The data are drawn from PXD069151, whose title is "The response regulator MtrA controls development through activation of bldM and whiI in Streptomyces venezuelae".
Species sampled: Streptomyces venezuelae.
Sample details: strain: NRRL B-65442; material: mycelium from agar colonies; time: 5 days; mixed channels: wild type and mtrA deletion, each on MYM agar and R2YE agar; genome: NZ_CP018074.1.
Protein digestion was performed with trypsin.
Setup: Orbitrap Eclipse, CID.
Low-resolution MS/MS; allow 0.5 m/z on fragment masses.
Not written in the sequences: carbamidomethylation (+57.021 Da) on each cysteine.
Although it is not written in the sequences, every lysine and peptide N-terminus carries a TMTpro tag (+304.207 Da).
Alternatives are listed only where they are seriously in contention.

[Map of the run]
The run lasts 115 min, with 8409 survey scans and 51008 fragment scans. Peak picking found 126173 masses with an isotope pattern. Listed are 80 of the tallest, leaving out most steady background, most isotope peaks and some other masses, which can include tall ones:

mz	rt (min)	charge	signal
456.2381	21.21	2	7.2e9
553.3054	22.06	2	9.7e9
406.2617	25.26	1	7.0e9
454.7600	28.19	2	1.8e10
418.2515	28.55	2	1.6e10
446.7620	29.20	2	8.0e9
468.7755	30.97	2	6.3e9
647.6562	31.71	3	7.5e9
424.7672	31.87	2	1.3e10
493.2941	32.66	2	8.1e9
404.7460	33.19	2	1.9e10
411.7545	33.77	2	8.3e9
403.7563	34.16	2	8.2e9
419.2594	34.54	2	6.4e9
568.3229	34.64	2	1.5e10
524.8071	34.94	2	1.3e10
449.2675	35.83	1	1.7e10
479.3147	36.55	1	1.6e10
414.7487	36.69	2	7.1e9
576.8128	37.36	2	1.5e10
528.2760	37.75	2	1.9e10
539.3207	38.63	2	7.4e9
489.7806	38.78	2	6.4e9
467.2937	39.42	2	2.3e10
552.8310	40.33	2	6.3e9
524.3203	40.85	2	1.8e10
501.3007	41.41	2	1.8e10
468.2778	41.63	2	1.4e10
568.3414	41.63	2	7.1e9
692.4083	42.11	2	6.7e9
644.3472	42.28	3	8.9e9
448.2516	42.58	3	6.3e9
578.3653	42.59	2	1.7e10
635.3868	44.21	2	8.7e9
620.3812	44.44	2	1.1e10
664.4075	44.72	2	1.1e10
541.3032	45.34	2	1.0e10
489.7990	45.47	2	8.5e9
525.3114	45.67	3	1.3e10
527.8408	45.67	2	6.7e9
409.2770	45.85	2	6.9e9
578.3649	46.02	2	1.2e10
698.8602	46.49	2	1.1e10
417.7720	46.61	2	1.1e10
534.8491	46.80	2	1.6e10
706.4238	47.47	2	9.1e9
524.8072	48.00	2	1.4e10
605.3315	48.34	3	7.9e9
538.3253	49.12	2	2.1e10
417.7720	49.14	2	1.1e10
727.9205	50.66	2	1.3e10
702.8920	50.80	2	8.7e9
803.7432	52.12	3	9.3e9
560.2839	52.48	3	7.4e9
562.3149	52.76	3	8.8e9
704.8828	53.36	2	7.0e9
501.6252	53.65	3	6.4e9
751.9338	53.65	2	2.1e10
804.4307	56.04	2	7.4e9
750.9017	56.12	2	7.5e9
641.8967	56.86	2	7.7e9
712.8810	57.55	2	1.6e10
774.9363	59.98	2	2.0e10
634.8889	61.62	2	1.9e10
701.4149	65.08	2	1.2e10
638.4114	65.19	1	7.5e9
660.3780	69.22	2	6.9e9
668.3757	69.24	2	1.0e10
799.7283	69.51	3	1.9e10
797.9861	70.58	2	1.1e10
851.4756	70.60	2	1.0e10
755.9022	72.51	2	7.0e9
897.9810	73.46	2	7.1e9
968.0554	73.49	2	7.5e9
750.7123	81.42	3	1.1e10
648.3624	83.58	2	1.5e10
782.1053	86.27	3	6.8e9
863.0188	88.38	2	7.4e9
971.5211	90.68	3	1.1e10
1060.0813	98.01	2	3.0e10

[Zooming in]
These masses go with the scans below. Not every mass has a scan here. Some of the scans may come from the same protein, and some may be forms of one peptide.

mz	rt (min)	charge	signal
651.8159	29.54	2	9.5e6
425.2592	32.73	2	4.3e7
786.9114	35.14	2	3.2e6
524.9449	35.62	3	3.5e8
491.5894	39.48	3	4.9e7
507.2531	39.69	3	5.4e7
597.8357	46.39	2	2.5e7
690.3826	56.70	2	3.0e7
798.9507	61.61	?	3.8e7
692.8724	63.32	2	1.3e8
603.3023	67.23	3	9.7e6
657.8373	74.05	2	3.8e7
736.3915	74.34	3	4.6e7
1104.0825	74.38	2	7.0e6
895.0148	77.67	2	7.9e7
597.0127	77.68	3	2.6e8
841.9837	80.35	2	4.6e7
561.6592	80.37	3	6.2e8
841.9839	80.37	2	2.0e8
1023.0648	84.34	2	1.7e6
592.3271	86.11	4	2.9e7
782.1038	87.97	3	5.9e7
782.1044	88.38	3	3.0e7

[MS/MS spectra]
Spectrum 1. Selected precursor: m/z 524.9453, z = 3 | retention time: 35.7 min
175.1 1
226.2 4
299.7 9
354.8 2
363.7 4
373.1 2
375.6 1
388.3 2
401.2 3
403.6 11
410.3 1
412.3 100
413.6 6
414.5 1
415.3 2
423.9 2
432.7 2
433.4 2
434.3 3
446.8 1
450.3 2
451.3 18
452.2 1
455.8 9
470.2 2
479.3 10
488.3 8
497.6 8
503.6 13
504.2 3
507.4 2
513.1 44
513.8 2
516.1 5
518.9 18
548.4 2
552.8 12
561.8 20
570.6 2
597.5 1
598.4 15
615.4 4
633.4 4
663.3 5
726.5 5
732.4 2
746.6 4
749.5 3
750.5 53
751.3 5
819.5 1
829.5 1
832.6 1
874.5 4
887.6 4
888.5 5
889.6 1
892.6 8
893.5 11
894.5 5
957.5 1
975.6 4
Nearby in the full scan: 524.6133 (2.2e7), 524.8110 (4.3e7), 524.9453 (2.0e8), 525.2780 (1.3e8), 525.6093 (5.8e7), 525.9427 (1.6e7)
ID: QDDSPQM(+15.99)K
Certainty: 99%
Ion assignments: 226.2 [y1^2], 299.7 [y2^2], 363.7 [y3^2], 412.3 [y4^2], 434.3 [y1-NH3], 451.3 [y1], 452.2 [y1 iso1], 455.8 [y5^2], 479.3 [b6-H2O^2], 488.3 [b6^2], 504.2 [y6-H2O^2], 513.1 [y6^2], 518.9 [precursor-H2O^3], 552.8 [b7-H2O^2], 561.8 [b7^2 or y7-H2O^2], 598.4 [y2], 663.3 [b3], 726.5 [y3], 750.5 [b4], 751.3 [b4 iso1], 893.5 [y5-NH3], 894.5 [y5-NH3 iso1], 975.6 [b6]

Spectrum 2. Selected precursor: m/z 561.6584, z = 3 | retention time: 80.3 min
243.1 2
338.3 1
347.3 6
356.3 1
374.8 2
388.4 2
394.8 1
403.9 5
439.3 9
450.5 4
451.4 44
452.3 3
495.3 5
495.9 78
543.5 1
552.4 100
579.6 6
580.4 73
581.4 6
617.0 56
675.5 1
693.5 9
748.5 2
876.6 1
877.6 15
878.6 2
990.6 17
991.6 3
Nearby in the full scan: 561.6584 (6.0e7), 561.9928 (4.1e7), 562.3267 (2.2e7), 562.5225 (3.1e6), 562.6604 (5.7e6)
ID: AEGWELLEK
Certainty: 99%
Ion assignments: 347.3 [y3^2], 403.9 [y4^2], 439.3 [b5^2], 451.4 [y1], 452.3 [y1 iso1], 495.9 [b6^2], 552.4 [b7^2], 580.4 [y2], 581.4 [y2 iso1], 617.0 [b8^2], 693.5 [y3], 748.5 [b4], 877.6 [b5], 878.6 [b5 iso1], 990.6 [b6], 991.6 [b6 iso1]

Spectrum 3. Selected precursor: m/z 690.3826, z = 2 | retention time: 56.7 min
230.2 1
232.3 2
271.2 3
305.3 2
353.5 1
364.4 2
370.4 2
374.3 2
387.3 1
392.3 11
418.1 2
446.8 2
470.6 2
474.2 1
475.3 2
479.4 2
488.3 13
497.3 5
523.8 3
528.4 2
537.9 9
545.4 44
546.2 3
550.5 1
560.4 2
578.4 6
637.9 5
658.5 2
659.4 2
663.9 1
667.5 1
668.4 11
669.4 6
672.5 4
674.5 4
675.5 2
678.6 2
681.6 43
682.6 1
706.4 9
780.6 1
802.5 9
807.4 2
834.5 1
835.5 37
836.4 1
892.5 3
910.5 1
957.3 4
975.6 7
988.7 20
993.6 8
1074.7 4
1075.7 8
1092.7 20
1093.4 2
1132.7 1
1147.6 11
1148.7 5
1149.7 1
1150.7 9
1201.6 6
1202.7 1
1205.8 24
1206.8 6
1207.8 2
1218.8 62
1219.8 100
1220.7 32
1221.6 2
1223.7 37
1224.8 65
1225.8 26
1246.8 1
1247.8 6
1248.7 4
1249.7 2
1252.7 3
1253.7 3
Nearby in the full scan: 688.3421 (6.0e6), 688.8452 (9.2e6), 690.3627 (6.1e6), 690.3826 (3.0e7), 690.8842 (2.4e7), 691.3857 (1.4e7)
ID: SWQEGTVIR
Certainty: 99%
Ion assignments: 271.2 [y2-NH3], 370.4 [y3-NH3], 392.3 [b1], 488.3 [y4], 545.4 [y5], 546.2 [y5 iso1], 578.4 [b2], 674.5 [y6], 675.5 [y6 iso1], 678.6 [a3], 681.6 [precursor-H2O^2], 706.4 [b3], 802.5 [y7], 835.5 [b4], 836.4 [b4 iso1], 892.5 [b5], 975.6 [b6-H2O], 988.7 [y8], 993.6 [b6], 1074.7 [b7-H2O], 1075.7 [b7-NH3], 1092.7 [b7], 1205.8 [b8], 1206.8 [b8 iso1]

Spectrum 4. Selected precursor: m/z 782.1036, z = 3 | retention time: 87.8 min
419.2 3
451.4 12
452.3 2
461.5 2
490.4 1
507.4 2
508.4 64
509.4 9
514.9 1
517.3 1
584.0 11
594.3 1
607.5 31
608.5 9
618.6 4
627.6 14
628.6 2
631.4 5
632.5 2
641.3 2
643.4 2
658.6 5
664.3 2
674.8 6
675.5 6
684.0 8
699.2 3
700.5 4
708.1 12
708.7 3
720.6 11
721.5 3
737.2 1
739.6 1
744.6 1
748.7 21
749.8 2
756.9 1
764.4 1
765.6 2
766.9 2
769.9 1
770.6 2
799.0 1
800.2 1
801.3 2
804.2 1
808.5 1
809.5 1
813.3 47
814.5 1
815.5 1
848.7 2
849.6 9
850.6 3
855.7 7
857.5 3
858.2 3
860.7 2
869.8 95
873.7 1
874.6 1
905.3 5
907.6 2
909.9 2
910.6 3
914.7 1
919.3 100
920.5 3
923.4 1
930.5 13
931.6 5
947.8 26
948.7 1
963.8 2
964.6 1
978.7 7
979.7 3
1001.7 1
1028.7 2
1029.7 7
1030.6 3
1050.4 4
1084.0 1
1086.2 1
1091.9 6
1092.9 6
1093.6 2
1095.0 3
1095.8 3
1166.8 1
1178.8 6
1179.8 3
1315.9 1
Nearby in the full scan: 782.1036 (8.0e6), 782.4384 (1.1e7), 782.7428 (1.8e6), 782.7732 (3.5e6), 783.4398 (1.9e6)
ID: NPDLADVHSLEELVGK
Certainty: 99%
Ion assignments: 419.2 [b1], 451.4 [y1], 452.3 [y1 iso1], 508.4 [y2], 509.4 [y2 iso1], 584.0 [b8^2], 607.5 [y3], 608.5 [y3 iso1], 627.6 [b9^2], 631.4 [b3], 632.5 [b3 iso1], 658.6 [y9^2], 684.0 [b10^2], 708.1 [y10^2], 720.6 [y4], 721.5 [y4 iso1], 748.7 [b11^2], 813.3 [b12^2], 849.6 [y5], 850.6 [y5 iso1], 857.5 [y13^2], 869.8 [b13^2], 919.3 [b14^2], 930.5 [b6], 931.6 [b6 iso1], 947.8 [b15^2], 963.8 [y15^2], 978.7 [y6], 979.7 [y6 iso1], 1029.7 [b7], 1030.6 [b7 iso1], 1091.9 [y7], 1178.8 [y8], 1179.8 [y8 iso1]

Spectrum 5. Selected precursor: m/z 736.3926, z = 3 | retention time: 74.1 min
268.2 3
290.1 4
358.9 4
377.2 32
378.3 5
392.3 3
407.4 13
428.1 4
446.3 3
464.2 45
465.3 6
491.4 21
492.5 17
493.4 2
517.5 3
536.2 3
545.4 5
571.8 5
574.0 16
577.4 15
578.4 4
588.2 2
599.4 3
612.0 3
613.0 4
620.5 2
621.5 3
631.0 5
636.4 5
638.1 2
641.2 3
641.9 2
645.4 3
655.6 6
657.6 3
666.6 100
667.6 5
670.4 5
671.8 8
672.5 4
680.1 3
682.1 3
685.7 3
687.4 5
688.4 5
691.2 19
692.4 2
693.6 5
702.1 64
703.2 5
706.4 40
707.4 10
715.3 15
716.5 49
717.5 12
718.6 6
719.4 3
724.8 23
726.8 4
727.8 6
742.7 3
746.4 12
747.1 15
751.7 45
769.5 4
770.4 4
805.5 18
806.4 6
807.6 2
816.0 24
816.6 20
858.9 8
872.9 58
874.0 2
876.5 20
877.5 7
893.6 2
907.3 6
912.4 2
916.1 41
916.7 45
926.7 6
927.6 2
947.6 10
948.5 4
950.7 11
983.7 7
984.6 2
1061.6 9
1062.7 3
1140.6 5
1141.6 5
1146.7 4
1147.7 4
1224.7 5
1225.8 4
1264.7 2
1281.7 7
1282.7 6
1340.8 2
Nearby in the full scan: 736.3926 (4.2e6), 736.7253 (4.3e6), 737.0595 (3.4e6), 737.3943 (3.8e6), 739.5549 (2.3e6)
ID: SVPGAPLGYNAAVELSSDR
Certainty: 99%
Ion assignments: 290.1 [y2], 377.2 [y3], 378.3 [y3 iso1], 392.3 [b1], 407.4 [b6^2], 446.3 [y4-H2O], 464.2 [y4], 491.4 [b2], 574.0 [b9^2], 577.4 [y5], 578.4 [y5 iso1], 613.0 [y11^2], 645.4 [b4], 666.6 [b11^2], 688.4 [y6-H2O], 702.1 [b12^2], 706.4 [y6], 707.4 [y6 iso1], 716.5 [b5], 717.5 [b5 iso1], 746.4 [y14^2], 751.7 [b13^2], 805.5 [y7], 806.4 [y7 iso1], 816.0 [b14^2], 858.9 [y17^2], 872.9 [b15^2], 876.5 [y8], 877.5 [y8 iso1], 916.1 [b16^2], 926.7 [b7], 927.6 [b7 iso1], 947.6 [y9], 948.5 [y9 iso1], 950.7 [b17-H2O^2], 983.7 [b8], 984.6 [b8 iso1], 1061.6 [y10], 1062.7 [y10 iso1], 1146.7 [b9], 1147.7 [b9 iso1], 1224.7 [y11], 1225.8 [y11 iso1], 1281.7 [y12], 1282.7 [y12 iso1]

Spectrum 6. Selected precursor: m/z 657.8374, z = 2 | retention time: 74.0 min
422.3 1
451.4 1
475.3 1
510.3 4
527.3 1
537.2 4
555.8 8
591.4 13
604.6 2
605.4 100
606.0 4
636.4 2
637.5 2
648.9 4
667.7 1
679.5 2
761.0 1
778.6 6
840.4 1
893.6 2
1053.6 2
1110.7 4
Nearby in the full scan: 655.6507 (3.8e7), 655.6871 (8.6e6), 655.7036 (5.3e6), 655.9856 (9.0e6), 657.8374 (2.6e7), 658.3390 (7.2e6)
ID: GIGFVDCGVS
Certainty: 90%
Ion assignments: 422.3 [y4], 537.2 [y5], 648.9 [precursor-H2O^2], 679.5 [b4], 778.6 [b5], 893.6 [b6], 1053.6 [b7], 1110.7 [b8]

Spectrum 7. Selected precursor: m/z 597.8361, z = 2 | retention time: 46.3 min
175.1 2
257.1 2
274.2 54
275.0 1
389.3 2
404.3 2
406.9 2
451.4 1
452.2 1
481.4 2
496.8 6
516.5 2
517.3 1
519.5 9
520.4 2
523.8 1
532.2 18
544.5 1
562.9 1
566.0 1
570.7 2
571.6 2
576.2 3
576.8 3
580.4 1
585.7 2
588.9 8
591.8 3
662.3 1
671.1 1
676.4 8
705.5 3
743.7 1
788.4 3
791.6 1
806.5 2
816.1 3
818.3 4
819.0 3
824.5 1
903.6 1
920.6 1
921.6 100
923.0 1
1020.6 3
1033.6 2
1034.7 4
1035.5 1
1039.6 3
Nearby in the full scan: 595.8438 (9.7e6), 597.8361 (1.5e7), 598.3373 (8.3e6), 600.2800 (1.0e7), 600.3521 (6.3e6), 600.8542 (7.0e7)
ID: VDSVTDVR
Certainty: 99%
Ion assignments: 274.2 [y2], 389.3 [y3], 404.3 [b1], 519.5 [b2], 520.4 [b2 iso1], 588.9 [precursor-H2O^2], 676.4 [y6], 705.5 [b4], 788.4 [b5-H2O], 806.5 [b5], 921.6 [b6], 1020.6 [b7]

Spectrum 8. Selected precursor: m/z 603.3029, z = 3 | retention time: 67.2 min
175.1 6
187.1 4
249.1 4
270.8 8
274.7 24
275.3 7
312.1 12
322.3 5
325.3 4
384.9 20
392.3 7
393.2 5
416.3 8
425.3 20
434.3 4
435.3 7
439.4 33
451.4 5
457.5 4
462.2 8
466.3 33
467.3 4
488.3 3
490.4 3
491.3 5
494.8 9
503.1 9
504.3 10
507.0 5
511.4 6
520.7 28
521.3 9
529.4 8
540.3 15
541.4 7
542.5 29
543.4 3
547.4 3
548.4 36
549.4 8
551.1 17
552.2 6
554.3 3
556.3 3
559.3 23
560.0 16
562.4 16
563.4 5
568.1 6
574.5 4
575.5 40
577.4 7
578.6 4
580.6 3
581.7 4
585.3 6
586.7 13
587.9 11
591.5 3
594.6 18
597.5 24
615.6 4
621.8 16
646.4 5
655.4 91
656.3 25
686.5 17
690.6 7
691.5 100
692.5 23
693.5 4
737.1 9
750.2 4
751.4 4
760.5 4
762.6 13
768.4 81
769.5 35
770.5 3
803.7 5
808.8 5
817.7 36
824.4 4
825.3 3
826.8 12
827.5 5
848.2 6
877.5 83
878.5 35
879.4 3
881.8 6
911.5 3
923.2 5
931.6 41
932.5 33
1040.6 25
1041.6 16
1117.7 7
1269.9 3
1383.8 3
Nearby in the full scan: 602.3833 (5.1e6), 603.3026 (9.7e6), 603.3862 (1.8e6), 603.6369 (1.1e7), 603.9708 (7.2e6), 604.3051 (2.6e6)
ID: EGAEWYLDDLHR
Certainty: 99%
Ion assignments: 175.1 [y1], 270.8 [y4^2], 312.1 [y2], 384.9 [y6^2], 425.3 [y3], 434.3 [b1], 439.4 [b5^2], 466.3 [y7^2], 491.3 [b2], 520.7 [b6^2], 540.3 [y4], 541.4 [y4 iso1], 559.3 [y8^2], 562.4 [b3], 563.4 [b3 iso1], 577.4 [b7^2], 597.5 [precursor-H2O^3], 655.4 [y5], 656.3 [y5 iso1], 691.5 [b4], 768.4 [y6], 769.5 [y6 iso1], 817.7 [b11^2], 877.5 [b5], 878.5 [b5 iso1], 931.6 [y7], 1040.6 [b6], 1041.6 [b6 iso1], 1117.7 [y8], 1383.8 [b9]

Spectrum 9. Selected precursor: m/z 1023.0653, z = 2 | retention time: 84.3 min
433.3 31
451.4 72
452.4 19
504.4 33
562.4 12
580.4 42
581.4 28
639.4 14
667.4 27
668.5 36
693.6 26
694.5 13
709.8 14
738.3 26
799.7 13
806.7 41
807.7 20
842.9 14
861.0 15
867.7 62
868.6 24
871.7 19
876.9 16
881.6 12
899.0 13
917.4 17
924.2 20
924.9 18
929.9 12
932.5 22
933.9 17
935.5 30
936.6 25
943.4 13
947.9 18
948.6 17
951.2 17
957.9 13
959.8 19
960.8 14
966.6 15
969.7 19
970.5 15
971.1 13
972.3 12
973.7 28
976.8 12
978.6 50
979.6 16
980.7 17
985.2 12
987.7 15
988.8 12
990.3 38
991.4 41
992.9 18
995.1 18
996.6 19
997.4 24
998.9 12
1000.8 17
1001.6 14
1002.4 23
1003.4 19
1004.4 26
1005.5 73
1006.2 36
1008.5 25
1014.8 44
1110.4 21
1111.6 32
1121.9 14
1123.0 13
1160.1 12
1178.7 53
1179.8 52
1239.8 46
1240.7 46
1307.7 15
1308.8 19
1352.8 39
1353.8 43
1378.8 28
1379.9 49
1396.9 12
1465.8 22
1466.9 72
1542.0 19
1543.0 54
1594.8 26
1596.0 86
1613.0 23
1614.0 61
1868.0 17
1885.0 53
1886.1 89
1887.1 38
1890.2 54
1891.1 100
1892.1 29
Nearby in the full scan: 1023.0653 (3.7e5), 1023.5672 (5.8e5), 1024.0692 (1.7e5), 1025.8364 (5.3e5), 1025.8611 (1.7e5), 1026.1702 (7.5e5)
Compared with scan 2, this peptide measures about 362.16 Da heavier. Shared peaks include scan 2's y1, y2 and y3. Moved by the same mass: scan 2's b5 to 1239.8 (b8 here), b6 to 1352.8 (b9 here).
ID: QAYAEGWELLEK
Certainty: 99%
Ion assignments: 433.3 [b1], 451.4 [y1], 452.4 [y1 iso1], 504.4 [b2], 562.4 [y2-H2O], 580.4 [y2], 639.4 [a3], 667.4 [b3], 693.6 [y3], 694.5 [y3 iso1], 738.3 [b4], 806.7 [y4], 807.7 [y4 iso1], 867.7 [b5], 868.6 [b5 iso1], 935.5 [y5], 1121.9 [y6], 1178.7 [y7], 1239.8 [b8], 1307.7 [y8], 1352.8 [b9], 1378.8 [y9], 1465.8 [b10], 1542.0 [y10], 1594.8 [b11], 1613.0 [y11]

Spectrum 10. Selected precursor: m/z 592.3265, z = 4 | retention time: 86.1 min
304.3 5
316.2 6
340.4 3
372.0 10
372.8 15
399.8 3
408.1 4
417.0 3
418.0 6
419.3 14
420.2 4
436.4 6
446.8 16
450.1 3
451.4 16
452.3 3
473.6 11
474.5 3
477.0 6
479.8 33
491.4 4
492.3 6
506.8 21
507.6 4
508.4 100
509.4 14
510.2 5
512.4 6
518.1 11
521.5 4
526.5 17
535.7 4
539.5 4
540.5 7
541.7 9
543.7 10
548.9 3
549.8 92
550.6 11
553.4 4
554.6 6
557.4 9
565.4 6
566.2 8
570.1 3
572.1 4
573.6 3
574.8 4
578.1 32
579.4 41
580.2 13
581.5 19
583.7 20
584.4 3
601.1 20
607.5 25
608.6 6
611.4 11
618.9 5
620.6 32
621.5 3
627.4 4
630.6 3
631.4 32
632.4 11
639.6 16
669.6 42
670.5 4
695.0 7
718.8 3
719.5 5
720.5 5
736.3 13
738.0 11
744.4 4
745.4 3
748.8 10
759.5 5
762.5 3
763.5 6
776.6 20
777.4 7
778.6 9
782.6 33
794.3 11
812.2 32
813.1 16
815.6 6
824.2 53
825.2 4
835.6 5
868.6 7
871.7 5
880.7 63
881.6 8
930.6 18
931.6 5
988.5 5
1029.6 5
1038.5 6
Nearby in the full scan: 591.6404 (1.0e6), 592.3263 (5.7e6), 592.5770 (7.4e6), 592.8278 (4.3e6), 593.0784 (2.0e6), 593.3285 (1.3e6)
Compared with scan 4, this peptide measures about 21.99 Da heavier. The peaks in common include scan 4's b1, b3, b7, b9^2, b11^2, y1, y2 and y3. Shifted by that mass, divided by the ion's charge: that scan's b12^2 to 824.2, b13^2 to 880.7, y9^2 to 669.6, y13^2 to 868.6.
ID: NPDLADVHSLEELVGK plus a sodium ion in place of a proton (+21.982 Da), site not determined
Certainty: 90%
Ion assignments: 419.3 [b1], 420.2 [b1 iso1], 446.8 [y9^3], 451.4 [y1], 452.3 [y1 iso1], 479.8 [y10^3], 491.4 [y2-NH3], 508.4 [y2], 509.4 [y2 iso1], 518.1 [y11^3], 541.7 [y12^3], 557.4 [y7^2], 579.4 [y13^3], 601.1 [y8^2], 607.5 [y3], 608.6 [y3 iso1], 627.4 [b9^2], 631.4 [b3], 632.4 [b3 iso1], 669.6 [y9^2], 744.4 [b4], 748.8 [b11^2], 776.6 [y11^2], 812.2 [y12^2], 815.6 [b5], 824.2 [b12^2], 868.6 [y13^2], 880.7 [b13^2], 1029.6 [b7]

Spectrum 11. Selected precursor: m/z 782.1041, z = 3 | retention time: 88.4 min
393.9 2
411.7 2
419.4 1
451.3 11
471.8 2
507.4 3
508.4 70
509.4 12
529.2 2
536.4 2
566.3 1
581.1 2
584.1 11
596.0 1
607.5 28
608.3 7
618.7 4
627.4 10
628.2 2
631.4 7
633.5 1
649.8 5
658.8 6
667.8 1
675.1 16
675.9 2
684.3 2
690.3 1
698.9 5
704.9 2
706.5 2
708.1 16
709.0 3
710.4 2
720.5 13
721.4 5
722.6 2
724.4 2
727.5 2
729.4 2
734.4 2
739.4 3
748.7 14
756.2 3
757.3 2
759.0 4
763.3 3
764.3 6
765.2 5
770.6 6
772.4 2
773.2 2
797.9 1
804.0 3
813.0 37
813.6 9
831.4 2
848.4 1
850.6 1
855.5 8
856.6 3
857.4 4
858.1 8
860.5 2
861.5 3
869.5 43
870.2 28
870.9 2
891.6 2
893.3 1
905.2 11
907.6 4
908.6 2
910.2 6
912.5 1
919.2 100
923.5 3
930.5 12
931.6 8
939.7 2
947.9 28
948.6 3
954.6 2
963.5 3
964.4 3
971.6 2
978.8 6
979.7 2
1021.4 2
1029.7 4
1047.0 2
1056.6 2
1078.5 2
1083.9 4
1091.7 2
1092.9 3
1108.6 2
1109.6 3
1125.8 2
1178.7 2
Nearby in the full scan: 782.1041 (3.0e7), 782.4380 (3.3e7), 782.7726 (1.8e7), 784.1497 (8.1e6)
Same precursor as scan 4. Recurring here: scan 4's b14^2, b15^2, y1, y2, y3, y4, y7 and y10^2.
ID: NPDLADVHSLEELVGK
Certainty: 99%
Ion assignments: 451.3 [y1], 508.4 [y2], 509.4 [y2 iso1], 584.1 [b8^2], 607.5 [y3], 608.3 [y3 iso1], 627.4 [b9^2], 631.4 [b3], 675.1 [b10-H2O^2], 708.1 [y10^2], 720.5 [y4], 721.4 [y4 iso1], 748.7 [b11^2], 813.0 [b12^2], 869.5 [b13^2], 919.2 [b14^2], 930.5 [b6], 931.6 [b6 iso1], 947.9 [b15^2], 1029.7 [b7], 1091.7 [y7]

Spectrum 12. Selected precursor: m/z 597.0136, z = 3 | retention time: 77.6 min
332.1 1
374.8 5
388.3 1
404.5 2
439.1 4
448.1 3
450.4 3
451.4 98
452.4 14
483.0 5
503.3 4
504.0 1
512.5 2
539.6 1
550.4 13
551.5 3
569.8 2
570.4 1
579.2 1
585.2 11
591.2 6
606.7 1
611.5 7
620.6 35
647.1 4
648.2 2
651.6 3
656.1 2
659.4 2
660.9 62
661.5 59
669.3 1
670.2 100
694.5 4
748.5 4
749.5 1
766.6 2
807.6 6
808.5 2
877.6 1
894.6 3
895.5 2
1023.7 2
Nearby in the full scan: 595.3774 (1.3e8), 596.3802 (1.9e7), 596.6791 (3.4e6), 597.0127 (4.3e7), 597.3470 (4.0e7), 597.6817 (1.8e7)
ID: ELFLSEDTVK
Certainty: 99%
Ion assignments: 451.4 [y1], 452.4 [y1 iso1], 483.0 [y6-H2O^2], 550.4 [y2], 551.5 [y2 iso1], 569.8 [b7^2], 591.2 [precursor-H2O^3], 611.5 [b8-H2O^2], 620.6 [b8^2], 651.6 [y3], 660.9 [b9-H2O^2], 670.2 [b9^2], 694.5 [b3], 748.5 [y4-H2O], 749.5 [y4-H2O iso1], 807.6 [b4], 808.5 [b4 iso1], 894.6 [b5], 1023.7 [b6]

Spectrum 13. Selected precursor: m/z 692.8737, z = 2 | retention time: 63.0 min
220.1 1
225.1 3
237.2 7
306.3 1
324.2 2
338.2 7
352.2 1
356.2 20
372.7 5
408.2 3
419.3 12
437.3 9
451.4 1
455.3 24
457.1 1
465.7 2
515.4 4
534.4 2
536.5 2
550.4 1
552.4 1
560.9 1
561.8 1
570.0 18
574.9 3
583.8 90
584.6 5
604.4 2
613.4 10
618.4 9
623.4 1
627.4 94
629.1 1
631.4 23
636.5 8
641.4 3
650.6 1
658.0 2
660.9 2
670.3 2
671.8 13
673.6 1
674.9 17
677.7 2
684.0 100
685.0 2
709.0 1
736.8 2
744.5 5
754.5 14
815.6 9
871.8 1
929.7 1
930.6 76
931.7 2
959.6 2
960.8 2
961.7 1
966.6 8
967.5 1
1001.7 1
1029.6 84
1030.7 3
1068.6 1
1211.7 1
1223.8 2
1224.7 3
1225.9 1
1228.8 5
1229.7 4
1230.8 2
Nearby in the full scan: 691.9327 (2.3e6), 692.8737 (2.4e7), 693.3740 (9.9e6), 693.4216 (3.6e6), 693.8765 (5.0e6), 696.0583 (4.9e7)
Relative to scan 4, this peptide measures about 959.56 Da lighter. Shared peaks include that scan's b1, b3, b6, b7, b8^2 and b9^2.
ID: NPDLADVHSL
Certainty: 99%
Ion assignments: 338.2 [y3-H2O], 356.2 [y3], 419.3 [b1], 437.3 [y4-H2O], 455.3 [y4], 583.8 [b8^2], 613.4 [b3-H2O], 618.4 [b9-H2O^2], 627.4 [b9^2], 631.4 [b3], 641.4 [y6], 684.0 [precursor-H2O^2], 744.5 [b4], 754.5 [y7], 815.6 [b5], 930.6 [b6], 931.7 [b6 iso1], 966.6 [y9], 967.5 [y9 iso1], 1029.6 [b7], 1030.7 [b7 iso1]

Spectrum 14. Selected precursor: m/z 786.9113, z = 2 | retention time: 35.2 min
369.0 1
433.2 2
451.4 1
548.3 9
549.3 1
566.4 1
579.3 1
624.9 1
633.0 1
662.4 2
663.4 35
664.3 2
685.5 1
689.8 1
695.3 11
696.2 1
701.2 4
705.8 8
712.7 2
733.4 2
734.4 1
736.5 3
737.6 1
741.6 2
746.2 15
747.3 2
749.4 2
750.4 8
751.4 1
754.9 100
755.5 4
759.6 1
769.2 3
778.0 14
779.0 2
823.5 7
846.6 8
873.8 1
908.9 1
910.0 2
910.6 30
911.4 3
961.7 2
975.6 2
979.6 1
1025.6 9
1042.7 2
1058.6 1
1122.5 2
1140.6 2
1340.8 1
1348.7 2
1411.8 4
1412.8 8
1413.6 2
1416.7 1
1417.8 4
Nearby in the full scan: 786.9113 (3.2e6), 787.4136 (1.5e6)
Same neutral mass as scan 1, in a different charge state. Recurring here: scan 1's b3, b4 and y1.
ID: QDDSPQM(+15.99)K
Certainty: 99%
Ion assignments: 451.4 [y1], 548.3 [b2], 549.3 [b2 iso1], 663.4 [b3], 664.3 [b3 iso1], 750.4 [b4], 751.4 [b4 iso1], 778.0 [precursor-H2O^2], 823.5 [y4], 910.6 [y5], 1025.6 [y6]

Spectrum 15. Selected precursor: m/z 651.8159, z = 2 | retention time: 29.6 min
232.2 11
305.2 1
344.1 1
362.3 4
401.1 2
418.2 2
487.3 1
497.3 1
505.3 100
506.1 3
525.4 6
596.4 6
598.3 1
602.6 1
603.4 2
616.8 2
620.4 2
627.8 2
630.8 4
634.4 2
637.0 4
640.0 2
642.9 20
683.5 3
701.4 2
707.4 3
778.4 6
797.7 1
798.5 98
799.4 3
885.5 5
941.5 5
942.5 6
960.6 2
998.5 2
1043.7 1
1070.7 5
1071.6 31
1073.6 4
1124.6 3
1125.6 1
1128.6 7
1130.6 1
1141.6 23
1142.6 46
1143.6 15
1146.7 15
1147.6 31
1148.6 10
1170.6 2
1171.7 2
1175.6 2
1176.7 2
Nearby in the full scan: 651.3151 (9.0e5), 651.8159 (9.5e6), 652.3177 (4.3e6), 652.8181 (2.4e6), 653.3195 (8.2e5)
ID: GYASDSGEGR
Certainty: 99%
Ion assignments: 232.2 [y2], 362.3 [b1], 487.3 [y5-H2O], 505.3 [y5], 525.4 [b2], 596.4 [b3], 642.9 [precursor-H2O^2], 683.5 [b4], 707.4 [y7], 778.4 [y8], 798.5 [b5], 799.4 [b5 iso1], 885.5 [b6], 941.5 [y9], 942.5 [b7], 1071.6 [b8], 1128.6 [b9]

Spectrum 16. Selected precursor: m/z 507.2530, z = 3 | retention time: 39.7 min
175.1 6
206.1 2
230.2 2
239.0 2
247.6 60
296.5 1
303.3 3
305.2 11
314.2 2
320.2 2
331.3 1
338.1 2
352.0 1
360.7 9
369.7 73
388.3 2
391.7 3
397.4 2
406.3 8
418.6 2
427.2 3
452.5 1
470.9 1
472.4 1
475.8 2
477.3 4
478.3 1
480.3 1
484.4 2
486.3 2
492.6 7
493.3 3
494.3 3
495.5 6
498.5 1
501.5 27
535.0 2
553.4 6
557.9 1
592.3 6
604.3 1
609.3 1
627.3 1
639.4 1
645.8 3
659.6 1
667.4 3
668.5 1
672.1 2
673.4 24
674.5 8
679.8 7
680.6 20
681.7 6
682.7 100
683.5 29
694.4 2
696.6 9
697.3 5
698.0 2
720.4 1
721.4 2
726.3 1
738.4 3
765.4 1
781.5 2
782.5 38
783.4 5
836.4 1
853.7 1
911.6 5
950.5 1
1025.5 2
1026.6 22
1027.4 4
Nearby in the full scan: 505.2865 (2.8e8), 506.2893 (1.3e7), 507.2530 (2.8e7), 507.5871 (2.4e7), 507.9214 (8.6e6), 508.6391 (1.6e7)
ID: TFNDEDYRR
Certainty: 99%
Ion assignments: 175.1 [y1], 247.6 [y3^2], 305.2 [y4^2], 360.7 [y5-H2O^2], 369.7 [y5^2], 391.7 [b4^2], 406.3 [b1], 427.2 [y6^2], 477.3 [y3-NH3], 478.3 [y3-NH3 iso1], 484.4 [y7^2], 494.3 [y3], 501.5 [precursor-H2O^3], 553.4 [b2], 592.3 [y4-NH3], 667.4 [b3], 668.5 [b3 iso1], 673.4 [b8^2], 738.4 [y5], 782.5 [b4], 783.4 [b4 iso1], 911.6 [b5], 1026.6 [b6], 1027.4 [b6 iso1]

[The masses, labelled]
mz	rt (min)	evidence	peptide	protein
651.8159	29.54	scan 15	GYASDSGEGR	gnd
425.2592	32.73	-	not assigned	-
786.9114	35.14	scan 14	QDDSPQM(+15.99)K	gnd
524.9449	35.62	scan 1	QDDSPQM(+15.99)K	gnd
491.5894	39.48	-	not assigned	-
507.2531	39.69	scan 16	TFNDEDYRR	Topoisomerase II (A0A5P2ARK7)
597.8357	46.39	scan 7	VDSVTDVR	gnd
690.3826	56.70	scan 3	SWQEGTVIR	gnd
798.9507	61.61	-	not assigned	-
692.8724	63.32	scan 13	NPDLADVHSL	gnd
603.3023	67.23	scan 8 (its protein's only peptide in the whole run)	EGAEWYLDDLHR	DNA alkylation response protein (A0A5P2B0Q4) (rests on one peptide)
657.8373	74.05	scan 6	GIGFVDCGVS	gnd
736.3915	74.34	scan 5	SVPGAPLGYNAAVELSSDR	Topoisomerase II (A0A5P2ARK7)
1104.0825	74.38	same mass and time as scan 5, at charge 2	SVPGAPLGYNAAVELSSDR	Topoisomerase II (A0A5P2ARK7)
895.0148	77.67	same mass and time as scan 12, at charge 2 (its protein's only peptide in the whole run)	ELFLSEDTVK	DNA-binding response regulator (A0A5P2D978) (rests on one peptide)
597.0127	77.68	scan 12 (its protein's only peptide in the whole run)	ELFLSEDTVK	DNA-binding response regulator (A0A5P2D978) (rests on one peptide)
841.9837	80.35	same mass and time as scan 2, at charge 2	AEGWELLEK	gnd
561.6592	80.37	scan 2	AEGWELLEK	gnd
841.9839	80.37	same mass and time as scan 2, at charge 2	AEGWELLEK	gnd
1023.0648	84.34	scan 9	QAYAEGWELLEK	gnd
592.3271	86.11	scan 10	NPDLADVHSLEELVGK and a sodium ion in place of a proton (+21.982 Da), position not fixed by the fragments	gnd
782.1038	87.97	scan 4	NPDLADVHSLEELVGK	gnd
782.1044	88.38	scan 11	NPDLADVHSLEELVGK	gnd

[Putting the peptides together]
- Scans 1, 2, 3, 4, 6, 7, 9, 10, 11, 13, 14 and 15: 9 peptides of Decarboxylating 6-phosphogluconate dehydrogenase (gnd, A0A5P2ASB5). These scans cover residues 32-47, 103-112, 176-195, 200-208, 230-239 and 267-274 of its 292 residues.
- Scans 5 and 16: 2 peptides of Topoisomerase II (DEJ46_10690, A0A5P2ARK7). These scans cover residues 544-562 and 706-714 of its 1068 residues.